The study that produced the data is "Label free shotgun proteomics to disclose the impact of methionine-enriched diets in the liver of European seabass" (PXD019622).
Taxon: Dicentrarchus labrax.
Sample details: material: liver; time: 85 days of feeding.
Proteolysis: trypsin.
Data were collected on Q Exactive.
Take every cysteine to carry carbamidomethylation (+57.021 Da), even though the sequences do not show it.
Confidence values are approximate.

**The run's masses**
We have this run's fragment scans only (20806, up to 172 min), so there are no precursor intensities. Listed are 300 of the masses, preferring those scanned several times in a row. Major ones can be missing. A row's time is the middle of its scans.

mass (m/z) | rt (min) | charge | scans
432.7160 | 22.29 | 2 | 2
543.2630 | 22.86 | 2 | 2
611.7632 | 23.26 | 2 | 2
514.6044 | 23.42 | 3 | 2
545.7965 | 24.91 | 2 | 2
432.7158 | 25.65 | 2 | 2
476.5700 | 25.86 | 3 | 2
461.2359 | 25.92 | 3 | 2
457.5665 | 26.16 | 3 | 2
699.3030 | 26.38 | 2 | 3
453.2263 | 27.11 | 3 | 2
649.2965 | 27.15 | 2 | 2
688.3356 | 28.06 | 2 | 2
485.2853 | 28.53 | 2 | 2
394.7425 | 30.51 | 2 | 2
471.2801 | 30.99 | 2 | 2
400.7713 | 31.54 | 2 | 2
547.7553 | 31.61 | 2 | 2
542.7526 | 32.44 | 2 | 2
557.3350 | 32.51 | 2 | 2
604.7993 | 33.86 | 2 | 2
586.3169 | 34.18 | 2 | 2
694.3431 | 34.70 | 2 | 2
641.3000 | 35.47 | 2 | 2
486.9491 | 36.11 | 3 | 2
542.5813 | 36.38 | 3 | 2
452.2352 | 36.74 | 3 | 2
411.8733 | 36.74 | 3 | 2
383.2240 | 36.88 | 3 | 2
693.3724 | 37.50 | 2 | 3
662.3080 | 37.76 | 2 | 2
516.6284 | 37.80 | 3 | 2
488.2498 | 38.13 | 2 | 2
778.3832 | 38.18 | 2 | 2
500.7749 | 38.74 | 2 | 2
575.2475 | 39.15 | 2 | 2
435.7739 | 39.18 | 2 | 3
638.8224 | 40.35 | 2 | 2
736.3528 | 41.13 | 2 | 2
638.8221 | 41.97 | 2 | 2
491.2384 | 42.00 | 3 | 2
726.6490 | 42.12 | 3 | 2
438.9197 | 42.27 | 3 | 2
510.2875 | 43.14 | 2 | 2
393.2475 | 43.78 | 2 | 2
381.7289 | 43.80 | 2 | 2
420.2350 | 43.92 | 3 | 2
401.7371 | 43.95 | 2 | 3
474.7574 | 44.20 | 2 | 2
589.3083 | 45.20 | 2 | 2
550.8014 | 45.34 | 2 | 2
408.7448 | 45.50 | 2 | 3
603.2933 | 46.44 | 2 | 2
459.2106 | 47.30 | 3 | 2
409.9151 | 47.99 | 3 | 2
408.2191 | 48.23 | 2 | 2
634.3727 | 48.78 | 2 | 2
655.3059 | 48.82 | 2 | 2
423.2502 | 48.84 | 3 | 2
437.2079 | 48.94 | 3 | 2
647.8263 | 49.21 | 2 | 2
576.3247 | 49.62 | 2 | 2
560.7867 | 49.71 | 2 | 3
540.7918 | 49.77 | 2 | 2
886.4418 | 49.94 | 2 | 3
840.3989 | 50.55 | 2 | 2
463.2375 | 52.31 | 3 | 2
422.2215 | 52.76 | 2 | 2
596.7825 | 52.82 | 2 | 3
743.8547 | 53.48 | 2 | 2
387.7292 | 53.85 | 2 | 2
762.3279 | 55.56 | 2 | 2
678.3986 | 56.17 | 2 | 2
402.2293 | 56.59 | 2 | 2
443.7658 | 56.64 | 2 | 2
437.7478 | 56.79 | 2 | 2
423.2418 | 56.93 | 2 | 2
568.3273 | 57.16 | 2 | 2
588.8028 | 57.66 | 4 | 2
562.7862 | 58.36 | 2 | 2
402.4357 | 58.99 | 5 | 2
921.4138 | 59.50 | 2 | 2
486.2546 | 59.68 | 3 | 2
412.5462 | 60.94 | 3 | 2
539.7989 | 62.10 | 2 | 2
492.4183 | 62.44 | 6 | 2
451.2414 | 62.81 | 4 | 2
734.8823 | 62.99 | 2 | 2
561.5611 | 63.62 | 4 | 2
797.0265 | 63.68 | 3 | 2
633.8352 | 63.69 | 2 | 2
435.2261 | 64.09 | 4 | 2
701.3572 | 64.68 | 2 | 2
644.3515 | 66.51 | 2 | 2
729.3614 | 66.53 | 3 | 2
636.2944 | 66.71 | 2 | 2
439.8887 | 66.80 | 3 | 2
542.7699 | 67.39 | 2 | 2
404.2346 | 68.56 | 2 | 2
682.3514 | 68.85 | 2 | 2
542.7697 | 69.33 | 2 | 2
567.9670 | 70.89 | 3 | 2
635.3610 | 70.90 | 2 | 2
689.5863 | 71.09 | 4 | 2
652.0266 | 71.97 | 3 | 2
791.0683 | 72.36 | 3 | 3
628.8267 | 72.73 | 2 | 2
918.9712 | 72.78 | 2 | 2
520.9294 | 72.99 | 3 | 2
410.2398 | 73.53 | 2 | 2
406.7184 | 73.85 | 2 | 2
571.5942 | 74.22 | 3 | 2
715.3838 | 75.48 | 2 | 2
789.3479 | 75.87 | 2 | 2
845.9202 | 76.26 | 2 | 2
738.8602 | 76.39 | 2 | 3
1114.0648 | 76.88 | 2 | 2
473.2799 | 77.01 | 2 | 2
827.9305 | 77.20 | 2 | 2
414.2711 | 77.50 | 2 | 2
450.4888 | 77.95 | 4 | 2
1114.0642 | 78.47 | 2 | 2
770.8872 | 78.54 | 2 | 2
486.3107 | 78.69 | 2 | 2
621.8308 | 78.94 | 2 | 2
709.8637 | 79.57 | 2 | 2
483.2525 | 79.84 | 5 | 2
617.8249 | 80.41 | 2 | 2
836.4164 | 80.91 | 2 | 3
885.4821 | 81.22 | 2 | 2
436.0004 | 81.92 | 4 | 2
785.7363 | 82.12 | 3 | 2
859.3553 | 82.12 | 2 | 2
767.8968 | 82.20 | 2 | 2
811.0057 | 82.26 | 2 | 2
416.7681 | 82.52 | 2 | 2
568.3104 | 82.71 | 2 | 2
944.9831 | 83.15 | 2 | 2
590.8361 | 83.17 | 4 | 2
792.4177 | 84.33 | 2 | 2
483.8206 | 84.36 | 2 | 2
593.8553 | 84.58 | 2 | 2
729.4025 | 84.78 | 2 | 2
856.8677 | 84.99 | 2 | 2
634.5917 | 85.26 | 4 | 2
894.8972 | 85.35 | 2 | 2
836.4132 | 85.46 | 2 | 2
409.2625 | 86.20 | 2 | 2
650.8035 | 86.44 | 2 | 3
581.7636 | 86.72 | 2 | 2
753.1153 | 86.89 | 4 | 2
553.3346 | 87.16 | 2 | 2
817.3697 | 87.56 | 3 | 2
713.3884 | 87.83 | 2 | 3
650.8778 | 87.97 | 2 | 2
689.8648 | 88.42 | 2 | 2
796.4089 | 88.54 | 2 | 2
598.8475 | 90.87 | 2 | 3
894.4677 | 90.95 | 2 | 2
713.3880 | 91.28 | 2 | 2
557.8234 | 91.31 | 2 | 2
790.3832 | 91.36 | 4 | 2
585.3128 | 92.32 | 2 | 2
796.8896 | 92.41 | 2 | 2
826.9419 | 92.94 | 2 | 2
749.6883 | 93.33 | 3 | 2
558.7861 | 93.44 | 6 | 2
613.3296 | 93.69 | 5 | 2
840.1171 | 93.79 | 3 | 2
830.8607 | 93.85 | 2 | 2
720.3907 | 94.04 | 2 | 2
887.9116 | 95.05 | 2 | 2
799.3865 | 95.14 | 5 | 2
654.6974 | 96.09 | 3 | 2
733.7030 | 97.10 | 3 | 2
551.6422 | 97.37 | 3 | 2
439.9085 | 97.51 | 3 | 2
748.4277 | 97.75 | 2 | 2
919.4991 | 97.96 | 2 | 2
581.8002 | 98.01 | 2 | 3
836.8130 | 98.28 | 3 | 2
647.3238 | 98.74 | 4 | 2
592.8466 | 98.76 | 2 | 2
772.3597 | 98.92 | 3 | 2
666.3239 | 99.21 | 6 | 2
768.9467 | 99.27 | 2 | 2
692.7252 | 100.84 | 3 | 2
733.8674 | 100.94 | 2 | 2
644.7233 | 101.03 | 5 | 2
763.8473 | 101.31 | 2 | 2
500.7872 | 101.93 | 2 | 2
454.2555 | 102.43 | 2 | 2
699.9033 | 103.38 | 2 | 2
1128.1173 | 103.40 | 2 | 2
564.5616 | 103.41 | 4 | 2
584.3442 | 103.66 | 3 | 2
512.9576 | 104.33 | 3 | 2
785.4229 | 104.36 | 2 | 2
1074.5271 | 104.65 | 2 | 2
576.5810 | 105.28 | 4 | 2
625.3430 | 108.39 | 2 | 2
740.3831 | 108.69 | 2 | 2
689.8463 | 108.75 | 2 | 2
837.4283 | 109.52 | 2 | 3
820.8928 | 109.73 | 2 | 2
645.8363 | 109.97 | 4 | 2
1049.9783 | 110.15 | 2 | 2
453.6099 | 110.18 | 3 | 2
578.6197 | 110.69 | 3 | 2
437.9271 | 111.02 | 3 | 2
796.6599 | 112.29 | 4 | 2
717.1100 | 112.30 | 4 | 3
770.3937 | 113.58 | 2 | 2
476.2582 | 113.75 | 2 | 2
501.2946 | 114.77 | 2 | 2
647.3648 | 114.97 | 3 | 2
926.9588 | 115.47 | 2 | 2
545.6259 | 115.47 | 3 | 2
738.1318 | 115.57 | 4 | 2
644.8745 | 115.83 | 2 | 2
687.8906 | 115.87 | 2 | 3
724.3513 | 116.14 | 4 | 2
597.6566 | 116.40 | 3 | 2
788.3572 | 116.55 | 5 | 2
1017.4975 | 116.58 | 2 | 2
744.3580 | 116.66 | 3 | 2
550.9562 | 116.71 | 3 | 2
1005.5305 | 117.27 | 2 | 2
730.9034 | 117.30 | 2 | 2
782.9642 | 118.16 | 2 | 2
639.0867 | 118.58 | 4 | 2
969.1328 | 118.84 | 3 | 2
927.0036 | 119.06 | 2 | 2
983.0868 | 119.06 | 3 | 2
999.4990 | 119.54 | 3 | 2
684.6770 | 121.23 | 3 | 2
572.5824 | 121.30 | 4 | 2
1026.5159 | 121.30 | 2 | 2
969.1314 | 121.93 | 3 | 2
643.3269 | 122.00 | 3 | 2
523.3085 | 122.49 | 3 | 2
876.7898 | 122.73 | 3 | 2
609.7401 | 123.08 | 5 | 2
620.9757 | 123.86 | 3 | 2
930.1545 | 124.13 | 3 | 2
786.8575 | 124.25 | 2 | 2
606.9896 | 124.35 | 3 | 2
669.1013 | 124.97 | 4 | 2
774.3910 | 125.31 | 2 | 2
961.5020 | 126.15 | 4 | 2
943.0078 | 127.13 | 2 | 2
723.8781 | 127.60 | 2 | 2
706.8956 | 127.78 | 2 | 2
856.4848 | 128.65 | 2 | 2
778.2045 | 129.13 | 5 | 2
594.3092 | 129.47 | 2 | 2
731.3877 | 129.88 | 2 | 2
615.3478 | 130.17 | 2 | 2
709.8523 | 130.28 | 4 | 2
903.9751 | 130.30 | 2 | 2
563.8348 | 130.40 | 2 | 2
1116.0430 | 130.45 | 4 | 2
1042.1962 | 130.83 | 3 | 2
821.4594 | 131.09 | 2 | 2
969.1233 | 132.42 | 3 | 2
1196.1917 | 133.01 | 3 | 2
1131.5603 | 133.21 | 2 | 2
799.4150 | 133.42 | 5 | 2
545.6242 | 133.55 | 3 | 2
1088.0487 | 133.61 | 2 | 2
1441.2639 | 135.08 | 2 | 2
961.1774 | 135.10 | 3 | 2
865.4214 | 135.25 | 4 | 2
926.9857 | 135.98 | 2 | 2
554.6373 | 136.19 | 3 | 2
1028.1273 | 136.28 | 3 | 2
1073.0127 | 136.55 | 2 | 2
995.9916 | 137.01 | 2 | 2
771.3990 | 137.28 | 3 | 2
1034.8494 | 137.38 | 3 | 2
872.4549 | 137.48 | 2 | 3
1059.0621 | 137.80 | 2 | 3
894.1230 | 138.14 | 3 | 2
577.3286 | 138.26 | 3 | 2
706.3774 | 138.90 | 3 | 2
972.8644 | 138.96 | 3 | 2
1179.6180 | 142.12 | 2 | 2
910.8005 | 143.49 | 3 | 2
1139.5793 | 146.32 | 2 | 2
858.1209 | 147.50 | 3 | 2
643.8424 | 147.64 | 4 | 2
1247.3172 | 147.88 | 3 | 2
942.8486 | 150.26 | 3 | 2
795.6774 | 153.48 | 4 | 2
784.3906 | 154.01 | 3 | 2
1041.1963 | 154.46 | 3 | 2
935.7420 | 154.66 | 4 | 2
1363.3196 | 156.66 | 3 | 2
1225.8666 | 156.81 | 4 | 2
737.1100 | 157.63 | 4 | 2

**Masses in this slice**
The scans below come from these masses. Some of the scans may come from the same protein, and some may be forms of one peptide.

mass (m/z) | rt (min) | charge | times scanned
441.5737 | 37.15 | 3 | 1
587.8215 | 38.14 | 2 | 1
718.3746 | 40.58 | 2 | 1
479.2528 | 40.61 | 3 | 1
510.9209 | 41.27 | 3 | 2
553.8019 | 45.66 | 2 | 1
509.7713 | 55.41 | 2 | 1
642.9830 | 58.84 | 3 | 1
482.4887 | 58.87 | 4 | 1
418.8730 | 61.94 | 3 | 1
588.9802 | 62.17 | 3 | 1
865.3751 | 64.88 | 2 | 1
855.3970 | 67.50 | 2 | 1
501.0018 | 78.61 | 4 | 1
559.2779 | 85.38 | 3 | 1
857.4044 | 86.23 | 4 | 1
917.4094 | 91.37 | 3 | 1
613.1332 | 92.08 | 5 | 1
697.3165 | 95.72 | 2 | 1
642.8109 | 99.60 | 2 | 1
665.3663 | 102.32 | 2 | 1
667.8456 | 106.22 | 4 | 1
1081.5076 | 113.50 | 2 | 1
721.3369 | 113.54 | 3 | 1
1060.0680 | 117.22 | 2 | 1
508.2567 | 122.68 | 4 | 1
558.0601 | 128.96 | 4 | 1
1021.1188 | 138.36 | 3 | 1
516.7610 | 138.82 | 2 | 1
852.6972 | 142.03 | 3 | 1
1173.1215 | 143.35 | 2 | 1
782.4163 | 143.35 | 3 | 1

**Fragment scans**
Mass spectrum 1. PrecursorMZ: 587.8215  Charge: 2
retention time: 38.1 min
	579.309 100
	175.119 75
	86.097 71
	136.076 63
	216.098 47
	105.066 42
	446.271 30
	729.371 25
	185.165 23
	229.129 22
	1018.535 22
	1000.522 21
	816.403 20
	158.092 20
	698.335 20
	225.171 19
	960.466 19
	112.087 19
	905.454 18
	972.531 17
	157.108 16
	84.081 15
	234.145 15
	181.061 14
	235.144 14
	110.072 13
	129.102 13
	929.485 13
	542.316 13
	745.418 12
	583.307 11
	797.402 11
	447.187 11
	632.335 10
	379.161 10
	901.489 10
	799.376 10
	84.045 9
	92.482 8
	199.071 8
Labelled peaks:
175.119  y1
446.271  y4
632.335  y6
745.418  y7
905.454  y8
1018.535  y9
729.371  b6
816.403  b7
929.485  b8
1000.522  b9
157.108  y1-H2O
158.092  y1-NH3
229.129  y2-NH3
583.307  b5-NH3
799.376  b7-NH3
901.489  a8
972.531  a9
579.309  precursor-NH3 2+
84.045  Imm-E-H2O
86.097  Imm-L/I
112.087  Imm-R-NH3
Putative peptide: RICLGESLAR
Assignment confidence: 99%
Protein: Cytochrome P450 2K1 (A0A8C4HX89)
Further peaks fit a co-eluting peptide: SQYVDYSVSK, charge 2, m/z 588.28; its peaks: b2 216.098, y2 234.145, b3 379.161, y6 698.335, y7 797.402, y8 960.466

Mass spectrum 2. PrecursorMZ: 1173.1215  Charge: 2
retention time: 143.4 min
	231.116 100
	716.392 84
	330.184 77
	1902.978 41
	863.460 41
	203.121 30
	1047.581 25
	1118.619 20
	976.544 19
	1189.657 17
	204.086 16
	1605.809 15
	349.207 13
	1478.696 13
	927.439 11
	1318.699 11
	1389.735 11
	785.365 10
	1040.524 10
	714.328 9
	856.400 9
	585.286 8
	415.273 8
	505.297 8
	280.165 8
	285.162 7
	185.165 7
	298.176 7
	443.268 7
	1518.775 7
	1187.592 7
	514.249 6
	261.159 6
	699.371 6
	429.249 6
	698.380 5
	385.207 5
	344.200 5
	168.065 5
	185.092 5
Labelled peaks:
349.207  y3
505.297  y5
716.392  y7
863.460  y8
976.544  y9
1047.581  y10
1118.619  y11
1189.657  y12
1318.699  y13
1389.735  y14
1518.775  y15
1605.809  y16
1902.978  y19
231.116  b2
330.184  b3
443.268  b4
698.380  y7-H2O
699.371  y7-NH3
203.121  a2
415.273  a4
185.092  PS internal
261.159  LF internal
280.165  IPS-H2O internal
298.176  IPS internal
344.200  MVI internal
385.207  PSLS internal
429.249  ALFP internal
514.249  PSLSE internal
585.286  PSLSEA internal
Putative peptide: VMVIPSLSEAEAAALFPNGVTTK
Assignment confidence: 99%
Protein: Peroxiredoxin-6 (prdx6, A0A8P4KPD6)

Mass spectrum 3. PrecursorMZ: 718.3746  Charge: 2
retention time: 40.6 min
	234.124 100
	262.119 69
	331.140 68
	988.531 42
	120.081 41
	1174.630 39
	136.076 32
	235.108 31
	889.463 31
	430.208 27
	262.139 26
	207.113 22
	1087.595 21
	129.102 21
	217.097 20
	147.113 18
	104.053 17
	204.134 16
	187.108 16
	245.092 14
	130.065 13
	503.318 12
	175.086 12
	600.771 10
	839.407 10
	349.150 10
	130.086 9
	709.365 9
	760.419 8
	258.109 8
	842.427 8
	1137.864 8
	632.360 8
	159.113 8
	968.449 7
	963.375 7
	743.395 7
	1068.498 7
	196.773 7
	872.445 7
Labelled peaks:
147.113  y1
262.139  y2
503.318  y4
632.360  y5
760.419  y6
889.463  y7
988.531  y8
1087.595  y9
262.119  b2
349.150  b3
129.102  y1-H2O
130.086  y1-NH3
743.395  y6-NH3
245.092  b2-NH3
331.140  b3-H2O
430.208  b4-H2O
234.124  a2
709.365  precursor-H2O 2+
159.113  SV-CO internal
187.108  SV internal
207.113  FS-CO internal
217.097  FS-H2O internal
235.108  FS internal
258.109  EQ internal
120.081  Imm-F
Putative peptide: NFSVVEQEKIDK
Assignment confidence: 99%
Protein: Beta-enolase (A0A8C4E093)

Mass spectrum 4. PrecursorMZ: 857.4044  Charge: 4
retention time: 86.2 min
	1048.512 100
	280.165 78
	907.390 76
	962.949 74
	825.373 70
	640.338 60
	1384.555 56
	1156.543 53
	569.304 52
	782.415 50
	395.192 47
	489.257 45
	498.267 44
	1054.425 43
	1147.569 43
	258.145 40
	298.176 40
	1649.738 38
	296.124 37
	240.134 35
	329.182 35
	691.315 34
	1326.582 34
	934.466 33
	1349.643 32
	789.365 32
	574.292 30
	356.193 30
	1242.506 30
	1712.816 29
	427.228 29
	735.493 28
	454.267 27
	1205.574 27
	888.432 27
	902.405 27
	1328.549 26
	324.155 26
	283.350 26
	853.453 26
Labelled peaks:
934.466  y7
1048.512  y9
1147.569  y10
574.292  y10 2+
1349.643  y12
1712.816  y15
962.949  y17 2+
1205.574  y21 2+
258.145  y2-H2O
298.176  a3
Putative peptide: IDPTVTMMQVEEKPDVTYSDVGGCKEQIEK
Assignment confidence: 60%
Protein: 26S proteasome regulatory subunit 7 (A0A8C4P090), if the peptide is right

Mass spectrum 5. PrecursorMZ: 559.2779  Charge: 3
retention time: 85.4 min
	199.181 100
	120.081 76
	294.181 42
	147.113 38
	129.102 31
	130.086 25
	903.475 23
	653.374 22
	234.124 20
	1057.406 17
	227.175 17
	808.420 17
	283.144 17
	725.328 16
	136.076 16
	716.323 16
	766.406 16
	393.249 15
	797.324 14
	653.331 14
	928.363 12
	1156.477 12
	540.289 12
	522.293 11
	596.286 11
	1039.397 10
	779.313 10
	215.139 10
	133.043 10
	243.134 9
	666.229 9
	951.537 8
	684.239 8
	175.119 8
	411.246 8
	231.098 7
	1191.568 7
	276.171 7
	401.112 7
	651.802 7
Labelled peaks:
147.113  y1
294.181  y2
393.249  y3
522.293  y4
653.331  y5
903.475  y7
1191.568  y9
596.286  y9 2+
725.328  y11 2+
227.175  b2
129.102  y1-H2O
130.086  y1-NH3
276.171  y2-H2O
651.802  y10-H2O 2+
716.323  y11-H2O 2+
199.181  a2
215.139  IE-CO internal
243.134  IE internal
120.081  Imm-F
133.043  Imm-C(cam)
Putative peptide: IIEECQHLMEVFK
Assignment confidence: 99%
Protein: Cytochrome P450 2K1 (A0A8C4HX89)
Further peaks fit a co-eluting peptide: NFVDSLHQKPINAIIEHVR, charge 4, m/z 558.31; its peaks: y1 175.119, y3 411.246, y4 540.289, y5 653.374, y8 951.537

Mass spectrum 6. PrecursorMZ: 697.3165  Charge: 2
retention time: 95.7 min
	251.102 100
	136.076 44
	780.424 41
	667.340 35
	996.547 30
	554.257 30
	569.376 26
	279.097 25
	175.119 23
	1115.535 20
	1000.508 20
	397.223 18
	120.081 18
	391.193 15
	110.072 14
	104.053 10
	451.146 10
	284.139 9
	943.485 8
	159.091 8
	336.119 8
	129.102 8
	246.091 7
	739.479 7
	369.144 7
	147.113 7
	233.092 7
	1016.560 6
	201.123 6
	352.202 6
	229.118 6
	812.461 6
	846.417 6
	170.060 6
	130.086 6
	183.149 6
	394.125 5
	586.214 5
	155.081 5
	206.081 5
Labelled peaks:
175.119  y1
391.193  y3
554.257  y4
667.340  y5
780.424  y6
943.485  y7
1000.508  y8
1115.535  y9
279.097  b2
394.125  b3
451.146  b4
251.102  a2
336.119  YDG internal
136.076  Imm-Y
Putative peptide: DYDGYLLYSER
Assignment confidence: 99%
Protein: Low density lipoprotein receptor-related protein 1Ab (LOC127376798, A0A8C4EJQ8)

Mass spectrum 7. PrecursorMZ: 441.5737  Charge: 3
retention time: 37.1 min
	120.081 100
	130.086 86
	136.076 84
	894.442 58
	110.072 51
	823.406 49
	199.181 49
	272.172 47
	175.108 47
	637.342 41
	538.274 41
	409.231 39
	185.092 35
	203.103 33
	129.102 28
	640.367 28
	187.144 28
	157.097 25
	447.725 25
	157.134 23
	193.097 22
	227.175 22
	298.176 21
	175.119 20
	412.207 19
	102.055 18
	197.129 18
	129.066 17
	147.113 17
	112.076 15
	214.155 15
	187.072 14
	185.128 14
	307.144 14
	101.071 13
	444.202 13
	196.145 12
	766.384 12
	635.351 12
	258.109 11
Labelled peaks:
175.119  y1
272.172  y2
409.231  y3
538.274  y4
637.342  y5
766.384  y6
823.406  y7
412.207  y7 2+
894.442  y8
447.725  y8 2+
203.103  b2
185.092  b2-H2O
298.176  b3-H2O
175.108  a2
101.071  AG-CO internal
129.066  AG internal
157.134  LA-CO internal
185.128  LA internal
187.072  GE internal
199.181  LL-CO internal
227.175  LL internal
258.109  AGE internal
102.055  Imm-E
110.072  Imm-H
Putative peptide: TTLLAGEVEHPR
Assignment confidence: 99%
Protein: Low density lipoprotein receptor-related protein 1Ab (LOC127376798, A0A8C4EJQ8)

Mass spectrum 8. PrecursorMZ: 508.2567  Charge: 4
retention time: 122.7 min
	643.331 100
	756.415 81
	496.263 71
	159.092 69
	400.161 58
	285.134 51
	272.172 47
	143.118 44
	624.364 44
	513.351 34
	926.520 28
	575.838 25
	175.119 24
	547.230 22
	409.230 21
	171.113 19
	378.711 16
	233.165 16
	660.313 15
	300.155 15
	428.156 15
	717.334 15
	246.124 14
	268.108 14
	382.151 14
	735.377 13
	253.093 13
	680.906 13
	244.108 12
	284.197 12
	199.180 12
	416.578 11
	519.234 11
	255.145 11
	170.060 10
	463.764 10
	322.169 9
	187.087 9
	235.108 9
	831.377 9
Labelled peaks:
175.119  y1
272.172  y2
409.230  y3
496.263  y4
643.331  y5
322.169  y5 2+
756.415  y6
378.711  y6 2+
926.520  y8
463.764  y8 2+
285.134  b2
400.161  b3
547.230  b4
660.313  b5
717.334  b6
831.377  b7
255.145  y2-NH3
382.151  b3-H2O
519.234  a4
143.118  LG-CO internal
171.113  LG internal
235.108  FS internal
244.108  WG internal
253.093  HD internal
284.197  GIL internal
159.092  Imm-W
Putative peptide: FHDFLGNSWGILFSHPR
Assignment confidence: 99%
Protein: Peroxiredoxin-6 (prdx6, A0A8P4KPD6)

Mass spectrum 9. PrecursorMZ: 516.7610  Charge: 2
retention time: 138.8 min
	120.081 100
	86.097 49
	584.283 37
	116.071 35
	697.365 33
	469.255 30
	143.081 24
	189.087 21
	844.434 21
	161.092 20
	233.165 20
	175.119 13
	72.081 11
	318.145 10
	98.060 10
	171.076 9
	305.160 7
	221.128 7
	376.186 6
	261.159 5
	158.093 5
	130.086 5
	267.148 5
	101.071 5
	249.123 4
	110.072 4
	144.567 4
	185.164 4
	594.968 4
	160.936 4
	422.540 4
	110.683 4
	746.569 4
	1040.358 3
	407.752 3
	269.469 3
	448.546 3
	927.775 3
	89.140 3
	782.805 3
Labelled peaks:
175.119  y1
469.255  y3
584.283  y4
697.365  y5
844.434  y6
189.087  b2
158.093  y1-NH3
305.160  y2-NH3
171.076  b2-H2O
318.145  b3-H2O
161.092  a2
221.128  TF-CO internal
233.165  FL-CO internal
249.123  TF internal
261.159  FL internal
376.186  FLD internal
86.097  Imm-L/I
120.081  Imm-F
Putative peptide: STFLDFFR
Assignment confidence: 99%
Protein: Alanine--tRNA ligase (AARS, A0A8P4JY10)

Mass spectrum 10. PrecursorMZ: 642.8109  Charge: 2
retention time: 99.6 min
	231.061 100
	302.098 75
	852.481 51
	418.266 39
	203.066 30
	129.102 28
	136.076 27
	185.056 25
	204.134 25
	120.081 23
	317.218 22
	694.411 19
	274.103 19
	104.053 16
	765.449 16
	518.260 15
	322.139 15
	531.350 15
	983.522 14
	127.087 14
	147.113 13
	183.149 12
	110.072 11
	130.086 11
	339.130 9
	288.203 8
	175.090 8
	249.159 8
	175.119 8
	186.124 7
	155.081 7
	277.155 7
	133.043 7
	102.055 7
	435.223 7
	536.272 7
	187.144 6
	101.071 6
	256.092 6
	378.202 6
Labelled peaks:
147.113  y1
204.134  y2
317.218  y3
418.266  y4
531.350  y5
694.411  y6
765.449  y7
852.481  y8
983.522  y9
231.061  b2
302.098  b3
129.102  y1-H2O
130.086  y1-NH3
186.124  y2-H2O
203.066  a2
274.103  a3
249.159  YI-CO internal
277.155  YI internal
322.139  SAY internal
378.202  YIT internal
435.223  SAYI internal
104.053  Imm-M
136.076  Imm-Y
Putative peptide: DDAMSAYITLGK
Assignment confidence: 99%
Protein: Acyl-CoA binding domain containing 7 (A0A8C4I8X7)

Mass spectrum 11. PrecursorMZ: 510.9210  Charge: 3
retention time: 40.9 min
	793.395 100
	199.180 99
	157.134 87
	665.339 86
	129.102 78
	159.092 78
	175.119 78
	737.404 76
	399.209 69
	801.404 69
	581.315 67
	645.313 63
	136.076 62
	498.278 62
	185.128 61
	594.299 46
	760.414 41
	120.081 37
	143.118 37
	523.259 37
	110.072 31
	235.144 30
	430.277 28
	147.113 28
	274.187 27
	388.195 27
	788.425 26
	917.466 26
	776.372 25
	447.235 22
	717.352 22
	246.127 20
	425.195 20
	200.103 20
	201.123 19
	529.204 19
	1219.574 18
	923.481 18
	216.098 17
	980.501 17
Labelled peaks:
175.119  y1
399.209  y3
498.278  y4
645.313  y5
801.404  y7
185.128  b2
1219.574  b12
581.315  y5-CH4SO
737.404  y7-CH4SO
923.481  y8-CH4SO
980.501  y9-CH4SO
157.134  a2
110.072  Imm-H
159.092  Imm-W
Putative peptide: LAQSSGWGVM[+15.9949]VSHR
Assignment confidence: 99%
Protein: Beta-enolase (A0A8C4E093)

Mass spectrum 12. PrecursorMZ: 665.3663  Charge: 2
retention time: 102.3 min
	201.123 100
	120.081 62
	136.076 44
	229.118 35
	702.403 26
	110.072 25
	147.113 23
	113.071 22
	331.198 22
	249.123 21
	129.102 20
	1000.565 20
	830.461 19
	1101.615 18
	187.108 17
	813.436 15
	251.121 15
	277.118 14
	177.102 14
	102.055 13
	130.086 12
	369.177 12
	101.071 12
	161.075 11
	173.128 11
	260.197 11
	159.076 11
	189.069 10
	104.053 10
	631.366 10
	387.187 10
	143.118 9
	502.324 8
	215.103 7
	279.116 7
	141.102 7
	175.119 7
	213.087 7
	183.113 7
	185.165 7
Labelled peaks:
147.113  y1
260.197  y2
502.324  y4
631.366  y5
702.403  y6
830.461  y7
1000.565  y9
1101.615  y10
229.118  b2
387.187  b4
129.102  y1-H2O
130.086  y1-NH3
813.436  y7-NH3
369.177  b4-H2O
201.123  a2
159.076  TG internal
101.071  Imm-Q
102.055  Imm-E
Putative peptide: DITGLQAEEILK
Assignment confidence: 99%
Protein: Tyrosine-protein phosphatase non-receptor type (ptpn6, A0A8C4F0C7)

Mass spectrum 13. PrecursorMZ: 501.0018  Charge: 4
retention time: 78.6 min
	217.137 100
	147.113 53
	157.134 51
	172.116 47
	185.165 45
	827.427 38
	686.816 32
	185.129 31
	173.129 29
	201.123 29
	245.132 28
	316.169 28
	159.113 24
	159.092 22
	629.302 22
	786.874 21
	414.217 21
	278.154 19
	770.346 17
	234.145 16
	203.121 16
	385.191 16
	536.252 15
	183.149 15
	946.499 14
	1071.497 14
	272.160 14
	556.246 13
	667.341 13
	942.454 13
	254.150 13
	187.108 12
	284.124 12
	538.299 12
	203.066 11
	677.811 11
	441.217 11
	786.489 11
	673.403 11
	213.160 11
Labelled peaks:
147.113  y1
234.145  y2
827.427  y6
414.217  y6 2+
942.454  y7
1071.497  y8
536.252  y8 2+
629.302  y10 2+
686.816  y11 2+
786.874  y13 2+
245.132  b2
316.169  b3
677.811  y11-H2O 2+
217.137  a2
157.134  IA-CO internal
159.113  SV-CO internal
173.129  LS-CO internal
185.129  IA internal
187.108  SV internal
201.123  LS internal
203.066  DS internal
254.150  ALS-H2O internal
272.160  ALS internal
159.092  Imm-W
Putative peptide: MIALSIDSVEDHRNWSK
Assignment confidence: 99%
Protein: Peroxiredoxin-6 (prdx6, A0A8P4KPD6)

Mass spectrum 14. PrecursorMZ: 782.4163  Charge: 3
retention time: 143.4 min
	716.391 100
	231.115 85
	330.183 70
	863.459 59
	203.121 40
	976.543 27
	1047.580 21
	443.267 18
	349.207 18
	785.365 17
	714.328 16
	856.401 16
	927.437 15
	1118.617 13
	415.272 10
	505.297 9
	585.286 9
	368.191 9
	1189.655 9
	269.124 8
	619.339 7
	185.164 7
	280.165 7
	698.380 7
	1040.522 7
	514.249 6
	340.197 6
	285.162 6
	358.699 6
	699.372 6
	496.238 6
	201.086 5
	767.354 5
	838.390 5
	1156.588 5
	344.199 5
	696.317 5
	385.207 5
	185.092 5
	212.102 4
Same neutral mass as scan 2, in a different charge state and at about the same time. Shared peaks include scan 2's y3, y5, y7, y8, y9, y10, y11 and y12.
Labelled peaks:
349.207  y3
505.297  y5
619.339  y6
716.391  y7
358.699  y7 2+
863.459  y8
976.543  y9
1047.580  y10
1118.617  y11
1189.655  y12
231.115  b2
330.183  b3
443.267  b4
1156.588  b11
698.380  y7-H2O
203.121  a2
415.272  a4
185.092  PS internal
201.086  EA internal
212.102  PN internal
269.124  PNG internal
344.199  MVI internal
368.191  PNGV internal
385.207  PSLS internal
514.249  PSLSE internal
585.286  PSLSEA internal
Putative peptide: VMVIPSLSEAEAAALFPNGVTTK
Assignment confidence: 99%
Protein: Peroxiredoxin-6 (prdx6, A0A8P4KPD6)

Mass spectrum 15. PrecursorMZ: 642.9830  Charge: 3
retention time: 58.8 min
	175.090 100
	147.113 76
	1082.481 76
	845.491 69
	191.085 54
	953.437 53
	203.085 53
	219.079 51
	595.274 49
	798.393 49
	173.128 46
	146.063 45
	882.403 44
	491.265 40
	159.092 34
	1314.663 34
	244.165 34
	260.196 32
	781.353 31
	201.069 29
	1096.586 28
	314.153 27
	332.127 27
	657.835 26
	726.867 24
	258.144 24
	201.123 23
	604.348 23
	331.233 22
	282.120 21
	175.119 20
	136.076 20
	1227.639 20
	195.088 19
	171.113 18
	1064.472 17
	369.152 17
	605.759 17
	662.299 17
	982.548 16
Labelled peaks:
147.113  y1
260.196  y2
331.233  y3
491.265  y4
604.348  y5
845.491  y8
982.548  y9
1096.586  y11
1227.639  y12
1314.663  y13
657.835  y13 2+
798.393  y16 2+
219.079  b2
605.759  b13 2+
662.299  b14 2+
201.069  b2-H2O
314.153  b3-H2O
191.085  a2
173.128  SI-CO internal
195.088  GH internal
201.123  SI internal
258.144  ISG internal
282.120  SGH internal
369.152  SGHS internal
Putative peptide: MSISGHSMGGHGALICALK
Assignment confidence: 99%
Protein: S-formylglutathione hydrolase (esd, A0A8P4K8E5)

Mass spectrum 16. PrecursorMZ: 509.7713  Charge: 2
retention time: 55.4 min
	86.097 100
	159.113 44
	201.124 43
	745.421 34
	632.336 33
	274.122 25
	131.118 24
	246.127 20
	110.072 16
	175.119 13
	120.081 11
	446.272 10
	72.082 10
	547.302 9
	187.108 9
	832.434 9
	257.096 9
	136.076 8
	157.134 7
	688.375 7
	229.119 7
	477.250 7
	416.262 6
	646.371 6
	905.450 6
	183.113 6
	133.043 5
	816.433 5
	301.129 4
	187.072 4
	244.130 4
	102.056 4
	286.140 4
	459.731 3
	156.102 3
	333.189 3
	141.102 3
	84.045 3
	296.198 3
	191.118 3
Relative to scan 1, this peptide measures about 156.10 Da lighter. Shared peaks include that scan's y1, y4, y6, y7 and y8.
Labelled peaks:
175.119  y1
446.272  y4
632.336  y6
745.421  y7
905.450  y8
274.122  b2
246.127  a2
183.113  SL-H2O internal
187.072  GE internal
201.124  SL internal
84.045  Imm-E-H2O
86.097  Imm-L/I
102.056  Imm-E
133.043  Imm-C(cam)
Putative peptide: ICLGESLAR
Assignment confidence: 99%
Protein: Cytochrome P450 2K1 (A0A8C4HX89)

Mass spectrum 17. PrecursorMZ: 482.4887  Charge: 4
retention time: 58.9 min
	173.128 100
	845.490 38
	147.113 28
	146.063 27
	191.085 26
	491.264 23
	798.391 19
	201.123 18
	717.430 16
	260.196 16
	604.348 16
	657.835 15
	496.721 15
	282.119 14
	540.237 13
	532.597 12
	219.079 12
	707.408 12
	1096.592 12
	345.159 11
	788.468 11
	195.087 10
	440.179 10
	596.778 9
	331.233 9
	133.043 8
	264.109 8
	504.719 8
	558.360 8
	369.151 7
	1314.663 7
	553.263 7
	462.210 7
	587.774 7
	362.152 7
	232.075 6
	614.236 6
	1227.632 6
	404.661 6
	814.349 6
Same neutral mass as scan 15, in a different charge state and at about the same time. Recurring here: scan 15's y4, y5, y8, y11, y12, y13, y13 2+ and y16 2+.
Labelled peaks:
147.113  y1
260.196  y2
331.233  y3
491.264  y4
604.348  y5
717.430  y6
788.468  y7
845.490  y8
1096.592  y11
1227.632  y12
1314.663  y13
657.835  y13 2+
798.391  y16 2+
532.597  y16 3+
219.079  b2
191.085  a2
173.128  SI-CO internal
195.087  GH internal
201.123  SI internal
232.075  CA internal
264.109  SGH-H2O internal
282.119  SGH internal
345.159  ICA internal
369.151  SGHS internal
133.043  Imm-C(cam)
Putative peptide: MSISGHSMGGHGALICALK
Assignment confidence: 99%
Protein: S-formylglutathione hydrolase (esd, A0A8P4K8E5)

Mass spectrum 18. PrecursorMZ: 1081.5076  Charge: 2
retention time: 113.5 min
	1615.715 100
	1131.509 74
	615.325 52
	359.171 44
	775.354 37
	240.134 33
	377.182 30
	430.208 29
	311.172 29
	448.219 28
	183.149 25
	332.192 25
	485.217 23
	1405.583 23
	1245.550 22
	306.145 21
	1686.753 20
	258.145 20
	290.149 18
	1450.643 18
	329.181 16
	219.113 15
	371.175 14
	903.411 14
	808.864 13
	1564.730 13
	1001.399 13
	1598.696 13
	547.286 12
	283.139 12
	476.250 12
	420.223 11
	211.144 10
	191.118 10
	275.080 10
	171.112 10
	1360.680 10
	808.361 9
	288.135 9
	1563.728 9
Labelled peaks:
332.192  y3
615.325  y5
775.354  y6
903.411  y7
1131.509  y9
1245.550  y10
1405.583  y11
1615.715  y13
808.361  y13 2+
1686.753  y14
171.112  b2
258.145  b3
329.181  b4
476.250  b5
547.286  b6
1598.696  y13-NH3
240.134  b3-H2O
311.172  b4-H2O
183.149  PI-CO internal
191.118  AF-CO internal
211.144  PI internal
219.113  AF internal
275.080  CN internal
288.135  SAF-H2O internal
290.149  AFA internal
306.145  SAF internal
371.175  PIC internal
377.182  SAFA internal
485.217  PICN internal
808.864  y13 2+ iso1
Putative peptide: AVSAFAPICNPMQCPWGQK
Assignment confidence: 99%
Protein: S-formylglutathione hydrolase (esd, A0A8P4K8E5)

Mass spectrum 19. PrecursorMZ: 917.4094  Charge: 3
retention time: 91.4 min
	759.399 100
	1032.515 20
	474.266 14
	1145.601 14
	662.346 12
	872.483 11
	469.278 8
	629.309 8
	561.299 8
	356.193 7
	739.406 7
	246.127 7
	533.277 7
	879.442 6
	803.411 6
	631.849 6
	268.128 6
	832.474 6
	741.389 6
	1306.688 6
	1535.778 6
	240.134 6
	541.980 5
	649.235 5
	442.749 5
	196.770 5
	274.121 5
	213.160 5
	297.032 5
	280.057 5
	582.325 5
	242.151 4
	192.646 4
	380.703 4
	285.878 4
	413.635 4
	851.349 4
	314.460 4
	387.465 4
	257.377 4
Labelled peaks:
474.266  y4
561.299  y5
662.346  y6
759.399  y7
872.483  y8
1032.515  y9
1145.601  y10
242.151  b3
356.193  b4
469.278  b5
629.309  b6
741.389  y7-H2O
246.127  LC-CO internal
274.121  LC internal
Putative peptide: AGINLCSNNNGDCSQLCLPTSPTTR
Assignment confidence: 90%
Protein: Low density lipoprotein receptor-related protein 1Ab (LOC127376798, A0A8C4EJQ8)

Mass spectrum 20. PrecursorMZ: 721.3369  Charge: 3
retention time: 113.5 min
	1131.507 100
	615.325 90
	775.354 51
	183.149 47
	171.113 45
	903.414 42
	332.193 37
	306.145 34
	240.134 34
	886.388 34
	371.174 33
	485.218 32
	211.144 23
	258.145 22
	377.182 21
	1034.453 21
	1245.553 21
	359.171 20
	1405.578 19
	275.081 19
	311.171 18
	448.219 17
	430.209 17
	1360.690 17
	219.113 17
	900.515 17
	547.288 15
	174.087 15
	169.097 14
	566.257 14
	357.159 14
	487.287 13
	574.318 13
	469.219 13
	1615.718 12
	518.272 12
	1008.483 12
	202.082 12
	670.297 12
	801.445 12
The same neutral mass as scan 18, at another charge and at about the same time. Recurring here: scan 18's y3, y5, y6, y7, y9, y10, y11 and y13.
Labelled peaks:
332.193  y3
518.272  y4
615.325  y5
775.354  y6
903.414  y7
1034.453  y8
1131.507  y9
566.257  y9 2+
1245.553  y10
1405.578  y11
1615.718  y13
171.113  b2
258.145  b3
547.288  b6
886.388  y7-NH3
240.134  b3-H2O
311.171  b4-H2O
169.097  AP internal
183.149  PI-CO internal
211.144  PI internal
219.113  AF internal
275.081  CN internal
306.145  SAF internal
357.159  PMQ internal
371.174  PIC internal
377.182  SAFA internal
469.219  PWGQ internal
485.218  PICN internal
Putative peptide: AVSAFAPICNPMQCPWGQK
Assignment confidence: 99%
Protein: S-formylglutathione hydrolase (esd, A0A8P4K8E5)

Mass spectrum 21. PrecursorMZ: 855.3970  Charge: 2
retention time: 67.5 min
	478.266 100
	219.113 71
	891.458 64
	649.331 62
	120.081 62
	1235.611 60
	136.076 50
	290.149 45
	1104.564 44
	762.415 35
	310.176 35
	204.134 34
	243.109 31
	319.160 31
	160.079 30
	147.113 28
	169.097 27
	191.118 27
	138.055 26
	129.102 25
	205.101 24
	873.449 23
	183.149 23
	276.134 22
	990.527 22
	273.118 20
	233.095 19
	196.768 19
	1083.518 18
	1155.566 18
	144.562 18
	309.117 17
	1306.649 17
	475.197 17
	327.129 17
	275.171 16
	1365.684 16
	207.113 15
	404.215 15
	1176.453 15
Labelled peaks:
147.113  y1
310.176  y2
478.266  y4
649.331  y6
762.415  y7
891.458  y8
990.527  y9
1104.564  y10
1235.611  y11
1306.649  y12
233.095  b2
475.197  b5
129.102  y1-H2O
873.449  y8-H2O
205.101  a2
169.097  PA internal
243.109  NGA internal
273.118  TNG internal
136.076  Imm-Y
Putative peptide: MTNGAMNVEIGNPAYK
Assignment confidence: 90%
Protein: Low density lipoprotein receptor-related protein 1Ab (LOC127376798, A0A8C4EJQ8)

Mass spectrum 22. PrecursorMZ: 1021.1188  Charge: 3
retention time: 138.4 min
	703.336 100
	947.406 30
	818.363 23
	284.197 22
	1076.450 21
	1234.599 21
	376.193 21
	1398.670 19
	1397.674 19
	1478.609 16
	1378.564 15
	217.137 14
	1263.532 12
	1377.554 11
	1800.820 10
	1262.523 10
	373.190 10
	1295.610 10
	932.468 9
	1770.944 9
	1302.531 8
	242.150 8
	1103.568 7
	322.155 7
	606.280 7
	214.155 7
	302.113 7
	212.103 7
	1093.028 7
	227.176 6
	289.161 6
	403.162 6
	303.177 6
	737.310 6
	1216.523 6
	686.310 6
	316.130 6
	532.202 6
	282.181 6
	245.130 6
Labelled peaks:
289.161  y2
376.193  y3
606.280  y5
703.336  y6
818.363  y7
947.406  y8
1076.450  y9
1262.523  y10
1377.554  y11
1478.609  y12
284.197  b3
1103.568  b10
1234.599  b11
1397.674  b12
686.310  y6-NH3
302.113  DW internal
316.130  WE internal
403.162  WTD internal
532.202  TDWE internal
1263.532  y10 iso1
1378.564  y11 iso1
1398.670  b12 iso1
Putative peptide: AIVVDPQHGWMYWTDWEEDPTESNR
Assignment confidence: 99%
Protein: Low density lipoprotein receptor-related protein 1Ab (LOC127376798, A0A8C4EJQ8)

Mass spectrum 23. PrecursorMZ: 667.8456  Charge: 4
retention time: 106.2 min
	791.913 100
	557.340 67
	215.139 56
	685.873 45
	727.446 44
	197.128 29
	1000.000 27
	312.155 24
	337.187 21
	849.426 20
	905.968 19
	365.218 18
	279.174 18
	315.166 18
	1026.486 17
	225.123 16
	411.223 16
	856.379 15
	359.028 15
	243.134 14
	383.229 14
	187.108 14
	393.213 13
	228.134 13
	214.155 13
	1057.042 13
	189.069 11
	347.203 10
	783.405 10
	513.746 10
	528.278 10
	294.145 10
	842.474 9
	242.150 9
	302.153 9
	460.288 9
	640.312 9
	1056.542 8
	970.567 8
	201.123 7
Labelled peaks:
347.203  y3
460.288  y4
557.340  y5
279.174  y5 2+
727.446  y7
842.474  y8
970.567  y9
685.873  y12 2+
791.913  y14 2+
528.278  y14 3+
849.426  y15 2+
905.968  y16 2+
1000.000  y18 2+
1056.542  y19 2+
243.134  b2
783.405  y14-NH3 2+
225.123  b2-H2O
312.155  b3-H2O
411.223  b4-H2O
215.139  a2
187.108  SV internal
189.069  GM internal
201.123  LS internal
214.155  QL-CO internal
228.134  VQ internal
242.150  QL internal
302.153  LGM internal
315.166  SVQ internal
383.229  PLTA internal
1057.042  y19 2+ iso1
Putative peptide: ELSVQLGMLDPDERDKDGLPLTAR
Assignment confidence: 99%
Protein: Peroxiredoxin-6 (prdx6, A0A8P4KPD6)

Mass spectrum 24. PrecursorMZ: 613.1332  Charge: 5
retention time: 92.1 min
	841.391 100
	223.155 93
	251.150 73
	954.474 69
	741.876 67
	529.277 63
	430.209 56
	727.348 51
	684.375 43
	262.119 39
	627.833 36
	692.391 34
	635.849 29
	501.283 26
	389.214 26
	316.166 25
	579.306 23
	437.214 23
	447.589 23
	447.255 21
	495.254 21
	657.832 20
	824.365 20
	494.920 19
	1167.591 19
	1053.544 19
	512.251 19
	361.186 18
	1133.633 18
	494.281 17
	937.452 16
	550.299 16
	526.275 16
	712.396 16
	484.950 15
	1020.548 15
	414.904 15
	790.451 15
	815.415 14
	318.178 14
Labelled peaks:
318.178  y3
389.214  y4
526.275  y5
727.348  y8
841.391  y9
954.474  y10
1053.544  y11
1167.591  y12
657.832  y13 2+
741.876  y15 2+
494.920  y15 3+
251.150  b2
437.214  b4
550.299  b5
815.415  b8
579.306  b11 2+
635.849  b12 2+
692.391  b13 2+
494.281  b14 3+
790.451  b15 2+
824.365  y9-NH3
937.452  y10-NH3
223.155  a2
262.119  FN internal
316.166  PAF internal
361.186  FNV internal
430.209  PAFN internal
529.277  PAFNV internal
495.254  y15 3+ iso1
Putative peptide: HIADLAGHKDVILPVPAFNVINGGSHAGNK
Assignment confidence: 99%
Protein: Beta-enolase (A0A8C4E093)

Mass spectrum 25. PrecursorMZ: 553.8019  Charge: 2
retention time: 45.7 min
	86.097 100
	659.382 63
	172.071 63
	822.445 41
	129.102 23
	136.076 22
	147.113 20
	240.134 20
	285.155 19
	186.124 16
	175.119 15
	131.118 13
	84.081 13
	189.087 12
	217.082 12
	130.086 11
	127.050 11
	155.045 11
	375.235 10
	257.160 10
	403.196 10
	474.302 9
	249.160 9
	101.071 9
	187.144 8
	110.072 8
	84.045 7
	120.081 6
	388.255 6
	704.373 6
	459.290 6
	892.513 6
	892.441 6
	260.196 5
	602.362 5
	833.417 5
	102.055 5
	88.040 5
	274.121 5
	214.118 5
Labelled peaks:
175.119  y1
375.235  y3
474.302  y4
602.362  y5
659.382  y6
822.445  y7
172.071  b2
285.155  b3
833.417  b8
155.045  b2-NH3
257.160  a3
84.045  Imm-Q-NH3
86.097  Imm-L/I
101.071  Imm-Q
136.076  Imm-Y
Putative peptide: GNLYGQVTVR
Assignment confidence: 99%
Protein: Large ribosomal subunit protein mL45 (mrpl45, A0A8C4NSS9)

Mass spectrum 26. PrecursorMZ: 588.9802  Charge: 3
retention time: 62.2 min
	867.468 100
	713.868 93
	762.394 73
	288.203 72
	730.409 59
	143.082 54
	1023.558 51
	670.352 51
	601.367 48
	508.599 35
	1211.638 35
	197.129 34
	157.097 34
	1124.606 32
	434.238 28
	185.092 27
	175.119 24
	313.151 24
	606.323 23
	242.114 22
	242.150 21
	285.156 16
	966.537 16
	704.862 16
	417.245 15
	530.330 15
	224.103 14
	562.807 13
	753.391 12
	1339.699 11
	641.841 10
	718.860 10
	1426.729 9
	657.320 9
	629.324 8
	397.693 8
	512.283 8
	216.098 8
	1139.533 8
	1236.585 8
Labelled peaks:
175.119  y1
288.203  y2
417.245  y3
530.330  y4
601.367  y5
730.409  y6
867.468  y7
434.238  y7 2+
966.537  y8
1023.558  y9
512.283  y9 2+
1124.606  y10
562.807  y10 2+
1211.638  y11
606.323  y11 2+
641.841  y12 2+
1339.699  y13
670.352  y13 2+
1426.729  y14
713.868  y14 2+
762.394  y15 2+
508.599  y15 3+
143.082  b2
242.150  b3
704.862  y14-H2O 2+
753.391  y15-H2O 2+
157.097  GV internal
185.092  PS internal
197.129  VP internal
216.098  SGA internal
224.103  PSG-H2O internal
242.114  PSG internal
313.151  PSGA internal
Putative peptide: AAVPSGASTGVHEALELR
Assignment confidence: 99%
Protein: Beta-enolase (A0A8C4E093)

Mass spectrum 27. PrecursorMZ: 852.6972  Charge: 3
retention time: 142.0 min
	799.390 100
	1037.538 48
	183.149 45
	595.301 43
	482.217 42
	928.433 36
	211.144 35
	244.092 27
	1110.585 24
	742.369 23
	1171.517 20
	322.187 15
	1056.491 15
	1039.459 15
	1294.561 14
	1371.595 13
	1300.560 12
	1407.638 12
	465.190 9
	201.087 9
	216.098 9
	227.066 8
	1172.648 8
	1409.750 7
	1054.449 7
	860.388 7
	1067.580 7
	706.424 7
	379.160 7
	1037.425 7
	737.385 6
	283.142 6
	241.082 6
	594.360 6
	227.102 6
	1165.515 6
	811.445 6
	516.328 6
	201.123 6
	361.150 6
Labelled peaks:
322.187  y2
482.217  y3
595.301  y4
742.369  y5
799.390  y6
928.433  y7
1056.491  y8
1171.517  y9
1300.560  y10
1371.595  y11
244.092  b3
1054.449  b10
465.190  y3-NH3
1039.459  y8-NH3
1037.425  b10-NH3
216.098  a3
201.087  AE internal
Putative peptide: GDAYFNTGDLMAEDQEGFICFR
Assignment confidence: 99%
Protein: long-chain-fatty-acid--CoA ligase (A0A8P4GLC7)

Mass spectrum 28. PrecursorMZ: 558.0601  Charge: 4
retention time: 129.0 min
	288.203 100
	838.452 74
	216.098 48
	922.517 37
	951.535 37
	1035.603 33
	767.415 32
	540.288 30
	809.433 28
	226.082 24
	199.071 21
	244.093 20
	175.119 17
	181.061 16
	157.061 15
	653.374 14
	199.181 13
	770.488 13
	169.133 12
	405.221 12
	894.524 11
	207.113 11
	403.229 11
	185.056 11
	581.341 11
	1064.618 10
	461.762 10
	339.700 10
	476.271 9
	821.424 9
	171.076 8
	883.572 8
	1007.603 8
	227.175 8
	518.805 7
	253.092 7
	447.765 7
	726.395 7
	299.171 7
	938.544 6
Labelled peaks:
175.119  y1
288.203  y2
403.229  y3
540.288  y4
653.374  y5
767.415  y6
838.452  y7
951.535  y8
476.271  y8 2+
1064.618  y9
244.093  b2
821.424  y7-NH3
226.082  b2-H2O
216.098  a2
199.181  LL-CO internal
227.175  LL internal
253.092  HD internal
299.171  IAN internal
581.341  PVDRL internal
Putative peptide: NEPVDRLPMLLIANLHDIR
Assignment confidence: 99%
Protein: Low density lipoprotein receptor-related protein 1Ab (LOC127376798, A0A8C4EJQ8)

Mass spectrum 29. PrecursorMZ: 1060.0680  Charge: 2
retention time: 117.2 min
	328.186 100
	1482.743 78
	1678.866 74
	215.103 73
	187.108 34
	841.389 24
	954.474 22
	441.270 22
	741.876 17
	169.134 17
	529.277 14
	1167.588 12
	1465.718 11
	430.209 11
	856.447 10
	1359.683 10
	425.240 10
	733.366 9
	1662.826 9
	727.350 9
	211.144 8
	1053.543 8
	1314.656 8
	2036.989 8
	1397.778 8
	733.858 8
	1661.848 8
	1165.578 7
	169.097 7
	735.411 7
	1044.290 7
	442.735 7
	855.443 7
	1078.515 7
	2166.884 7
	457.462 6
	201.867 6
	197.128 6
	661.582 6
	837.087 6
Against scan 24, the neutral mass is about 942.51 Da lighter. Recurring here: that scan's y8, y9, y10, y11, y12 and y15 2+.
Labelled peaks:
727.350  y8
841.389  y9
954.474  y10
1053.543  y11
1167.588  y12
1314.656  y13
1482.743  y15
741.876  y15 2+
1678.866  y17
215.103  b2
328.186  b3
441.270  b4
1465.718  y15-NH3
733.366  y15-NH3 2+
1661.848  y17-NH3
187.108  a2
169.097  PA internal
169.134  PV-CO internal
197.128  PV internal
211.144  LP internal
430.209  PAFN internal
529.277  PAFNV internal
Putative peptide: DVILPVPAFNVINGGSHAGNK
Assignment confidence: 99%
Protein: Beta-enolase (A0A8C4E093)

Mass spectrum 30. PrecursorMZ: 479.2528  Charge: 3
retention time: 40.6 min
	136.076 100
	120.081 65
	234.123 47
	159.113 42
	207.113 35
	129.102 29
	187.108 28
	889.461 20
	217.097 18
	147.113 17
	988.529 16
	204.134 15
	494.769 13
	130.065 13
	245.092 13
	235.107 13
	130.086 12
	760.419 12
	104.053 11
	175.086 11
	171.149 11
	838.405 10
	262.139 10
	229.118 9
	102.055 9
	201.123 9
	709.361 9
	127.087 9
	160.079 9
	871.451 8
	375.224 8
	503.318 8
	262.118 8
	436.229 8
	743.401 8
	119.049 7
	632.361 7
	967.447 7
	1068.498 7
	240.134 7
Same neutral mass as scan 3, at another charge and at about the same time. Shared peaks include that scan's b2, y1, y2, y4, y5, y6, y7 and y8.
Labelled peaks:
147.113  y1
262.139  y2
375.224  y3
503.318  y4
632.361  y5
760.419  y6
889.461  y7
988.529  y8
494.769  y8 2+
262.118  b2
129.102  y1-H2O
130.086  y1-NH3
871.451  y7-H2O
436.229  y7-H2O 2+
245.092  b2-NH3
234.123  a2
159.113  SV-CO internal
187.108  SV internal
201.123  VE-CO internal
229.118  VE internal
102.055  Imm-E
120.081  Imm-F
Putative peptide: NFSVVEQEKIDK
Assignment confidence: 99%
Protein: Beta-enolase (A0A8C4E093)
Further peaks fit a co-eluting peptide: YAMTEEFSRDGK, charge 3, m/z 478.55; its peaks: y2 204.134, b2 235.107, y6 709.361, y7 838.405, y8 967.447, y9 1068.498

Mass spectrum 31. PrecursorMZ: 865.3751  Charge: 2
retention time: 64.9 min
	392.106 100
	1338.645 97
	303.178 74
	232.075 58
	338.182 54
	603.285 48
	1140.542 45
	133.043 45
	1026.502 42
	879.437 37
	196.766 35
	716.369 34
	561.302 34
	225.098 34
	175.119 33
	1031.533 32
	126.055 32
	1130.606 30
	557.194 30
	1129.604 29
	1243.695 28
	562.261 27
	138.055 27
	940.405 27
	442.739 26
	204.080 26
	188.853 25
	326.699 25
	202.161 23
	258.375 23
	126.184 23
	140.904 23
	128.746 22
Labelled peaks:
175.119  y1
303.178  y2
603.285  y5
716.369  y6
879.437  y7
1026.502  y8
1140.542  y9
1338.645  y11
232.075  b2
392.106  b3
562.261  y9-NH3 2+
133.043  a1
204.080  a2
Putative peptide: CACPTNFYLANDQR
Assignment confidence: 99%
Protein: Low density lipoprotein receptor-related protein 1Ab (LOC127376798, A0A8C4EJQ8)

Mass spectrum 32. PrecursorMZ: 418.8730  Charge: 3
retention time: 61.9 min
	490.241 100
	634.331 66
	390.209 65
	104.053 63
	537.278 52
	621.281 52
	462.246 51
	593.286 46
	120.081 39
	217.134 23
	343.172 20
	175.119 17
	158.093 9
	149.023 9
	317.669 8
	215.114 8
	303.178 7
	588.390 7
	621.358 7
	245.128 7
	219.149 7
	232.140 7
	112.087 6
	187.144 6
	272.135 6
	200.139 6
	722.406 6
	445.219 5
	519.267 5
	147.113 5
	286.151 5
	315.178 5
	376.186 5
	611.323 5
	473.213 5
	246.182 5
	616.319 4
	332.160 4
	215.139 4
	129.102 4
Labelled peaks:
175.119  y1
232.140  y2
303.178  y3
390.209  y4
537.278  y5
634.331  y6
317.669  y6 2+
272.135  b2
343.172  b3
490.241  b4
621.281  b5
158.093  y1-NH3
215.114  y2-NH3
286.151  y3-NH3
519.267  y5-H2O
616.319  y6-H2O
473.213  b4-NH3
315.178  a3
462.246  a4
593.286  a5
217.134  PF-CO internal
245.128  PF internal
332.160  PFS internal
104.053  Imm-M
112.087  Imm-R-NH3
120.081  Imm-F
Putative peptide: RDAFMPFSAGR
Assignment confidence: 99%
Protein: Cytochrome P450 2K1 (A0A8C4HX89)

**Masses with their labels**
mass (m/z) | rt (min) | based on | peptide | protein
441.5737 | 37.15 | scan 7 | TTLLAGEVEHPR | Low density lipoprotein receptor-related protein 1Ab (A0A8C4EJQ8)
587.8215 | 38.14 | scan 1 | RICLGESLAR | Cytochrome P450 2K1 (A0A8C4HX89)
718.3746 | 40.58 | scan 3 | NFSVVEQEKIDK | Beta-enolase (A0A8C4E093)
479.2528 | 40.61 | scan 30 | NFSVVEQEKIDK | Beta-enolase (A0A8C4E093)
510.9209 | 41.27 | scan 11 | LAQSSGWGVM[+15.9949]VSHR | Beta-enolase (A0A8C4E093)
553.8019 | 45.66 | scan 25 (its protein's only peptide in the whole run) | GNLYGQVTVR | mrpl45 (rests on one peptide)
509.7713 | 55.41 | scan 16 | ICLGESLAR | Cytochrome P450 2K1 (A0A8C4HX89)
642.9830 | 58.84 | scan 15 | MSISGHSMGGHGALICALK | esd
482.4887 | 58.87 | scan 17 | MSISGHSMGGHGALICALK | esd
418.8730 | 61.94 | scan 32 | RDAFMPFSAGR | Cytochrome P450 2K1 (A0A8C4HX89)
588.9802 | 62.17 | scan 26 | AAVPSGASTGVHEALELR | Beta-enolase (A0A8C4E093)
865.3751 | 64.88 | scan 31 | CACPTNFYLANDQR | Low density lipoprotein receptor-related protein 1Ab (A0A8C4EJQ8)
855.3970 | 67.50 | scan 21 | MTNGAMNVEIGNPAYK | Low density lipoprotein receptor-related protein 1Ab (A0A8C4EJQ8)
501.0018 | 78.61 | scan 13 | MIALSIDSVEDHRNWSK | prdx6
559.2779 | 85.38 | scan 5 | IIEECQHLMEVFK | Cytochrome P450 2K1 (A0A8C4HX89)
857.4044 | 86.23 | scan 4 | IDPTVTMMQVEEKPDVTYSDVGGCKEQIEK (uncertain) | 26S proteasome regulatory subunit 7 (A0A8C4P090), if the peptide is right
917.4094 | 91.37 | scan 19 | AGINLCSNNNGDCSQLCLPTSPTTR | Low density lipoprotein receptor-related protein 1Ab (A0A8C4EJQ8)
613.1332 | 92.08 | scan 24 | HIADLAGHKDVILPVPAFNVINGGSHAGNK | Beta-enolase (A0A8C4E093)
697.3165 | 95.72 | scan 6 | DYDGYLLYSER | Low density lipoprotein receptor-related protein 1Ab (A0A8C4EJQ8)
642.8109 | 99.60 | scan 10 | DDAMSAYITLGK | Acyl-CoA binding domain containing 7 (A0A8C4I8X7)
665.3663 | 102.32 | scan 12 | DITGLQAEEILK | ptpn6
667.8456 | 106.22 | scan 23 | ELSVQLGMLDPDERDKDGLPLTAR | prdx6
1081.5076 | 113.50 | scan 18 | AVSAFAPICNPMQCPWGQK | esd
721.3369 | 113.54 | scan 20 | AVSAFAPICNPMQCPWGQK | esd
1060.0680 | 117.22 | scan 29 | DVILPVPAFNVINGGSHAGNK | Beta-enolase (A0A8C4E093)
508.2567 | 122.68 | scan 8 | FHDFLGNSWGILFSHPR | prdx6
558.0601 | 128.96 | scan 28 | NEPVDRLPMLLIANLHDIR | Low density lipoprotein receptor-related protein 1Ab (A0A8C4EJQ8)
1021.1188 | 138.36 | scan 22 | AIVVDPQHGWMYWTDWEEDPTESNR | Low density lipoprotein receptor-related protein 1Ab (A0A8C4EJQ8)
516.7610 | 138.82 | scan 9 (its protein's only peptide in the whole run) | STFLDFFR | AARS (rests on one peptide)
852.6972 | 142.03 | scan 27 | GDAYFNTGDLMAEDQEGFICFR | long-chain-fatty-acid--CoA ligase (A0A8P4GLC7)
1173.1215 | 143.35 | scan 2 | VMVIPSLSEAEAAALFPNGVTTK | prdx6
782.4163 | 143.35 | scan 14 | VMVIPSLSEAEAAALFPNGVTTK | prdx6

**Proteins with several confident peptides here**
- Scans 1, 5, 16 and 32: 4 peptides of Cytochrome P450 2K1 (A0A8C4HX89). These scans cover residues 158-170 and 435-455 of its 504 residues.
- Scans 2, 8, 13, 14 and 23: 4 peptides of Peroxiredoxin-6 (prdx6, A0A8P4KPD6). These scans cover residues 24-40, 67-83, 107-130 and 185-207 of its 221 residues.
- Scans 3, 11, 24, 26, 29 and 30: 5 peptides of Beta-enolase (A0A8C4E093). These scans cover residues 60-77, 108-119, 160-189 and 386-399 of its 478 residues.
- Scans 6, 7, 19, 21, 22, 28 and 31: 7 peptides of Low density lipoprotein receptor-related protein 1Ab (LOC127376798, A0A8C4EJQ8). These scans cover residues 200-218, 659-683, 1380-1391, 1844-1868, 2195-2205, 3315-3328 and 4482-4497 of its 4566 residues.
- Scans 15, 17, 18 and 20: 2 peptides of S-formylglutathione hydrolase (esd, A0A8P4K8E5). These scans cover residues 155-173 and 180-198 of its 294 residues.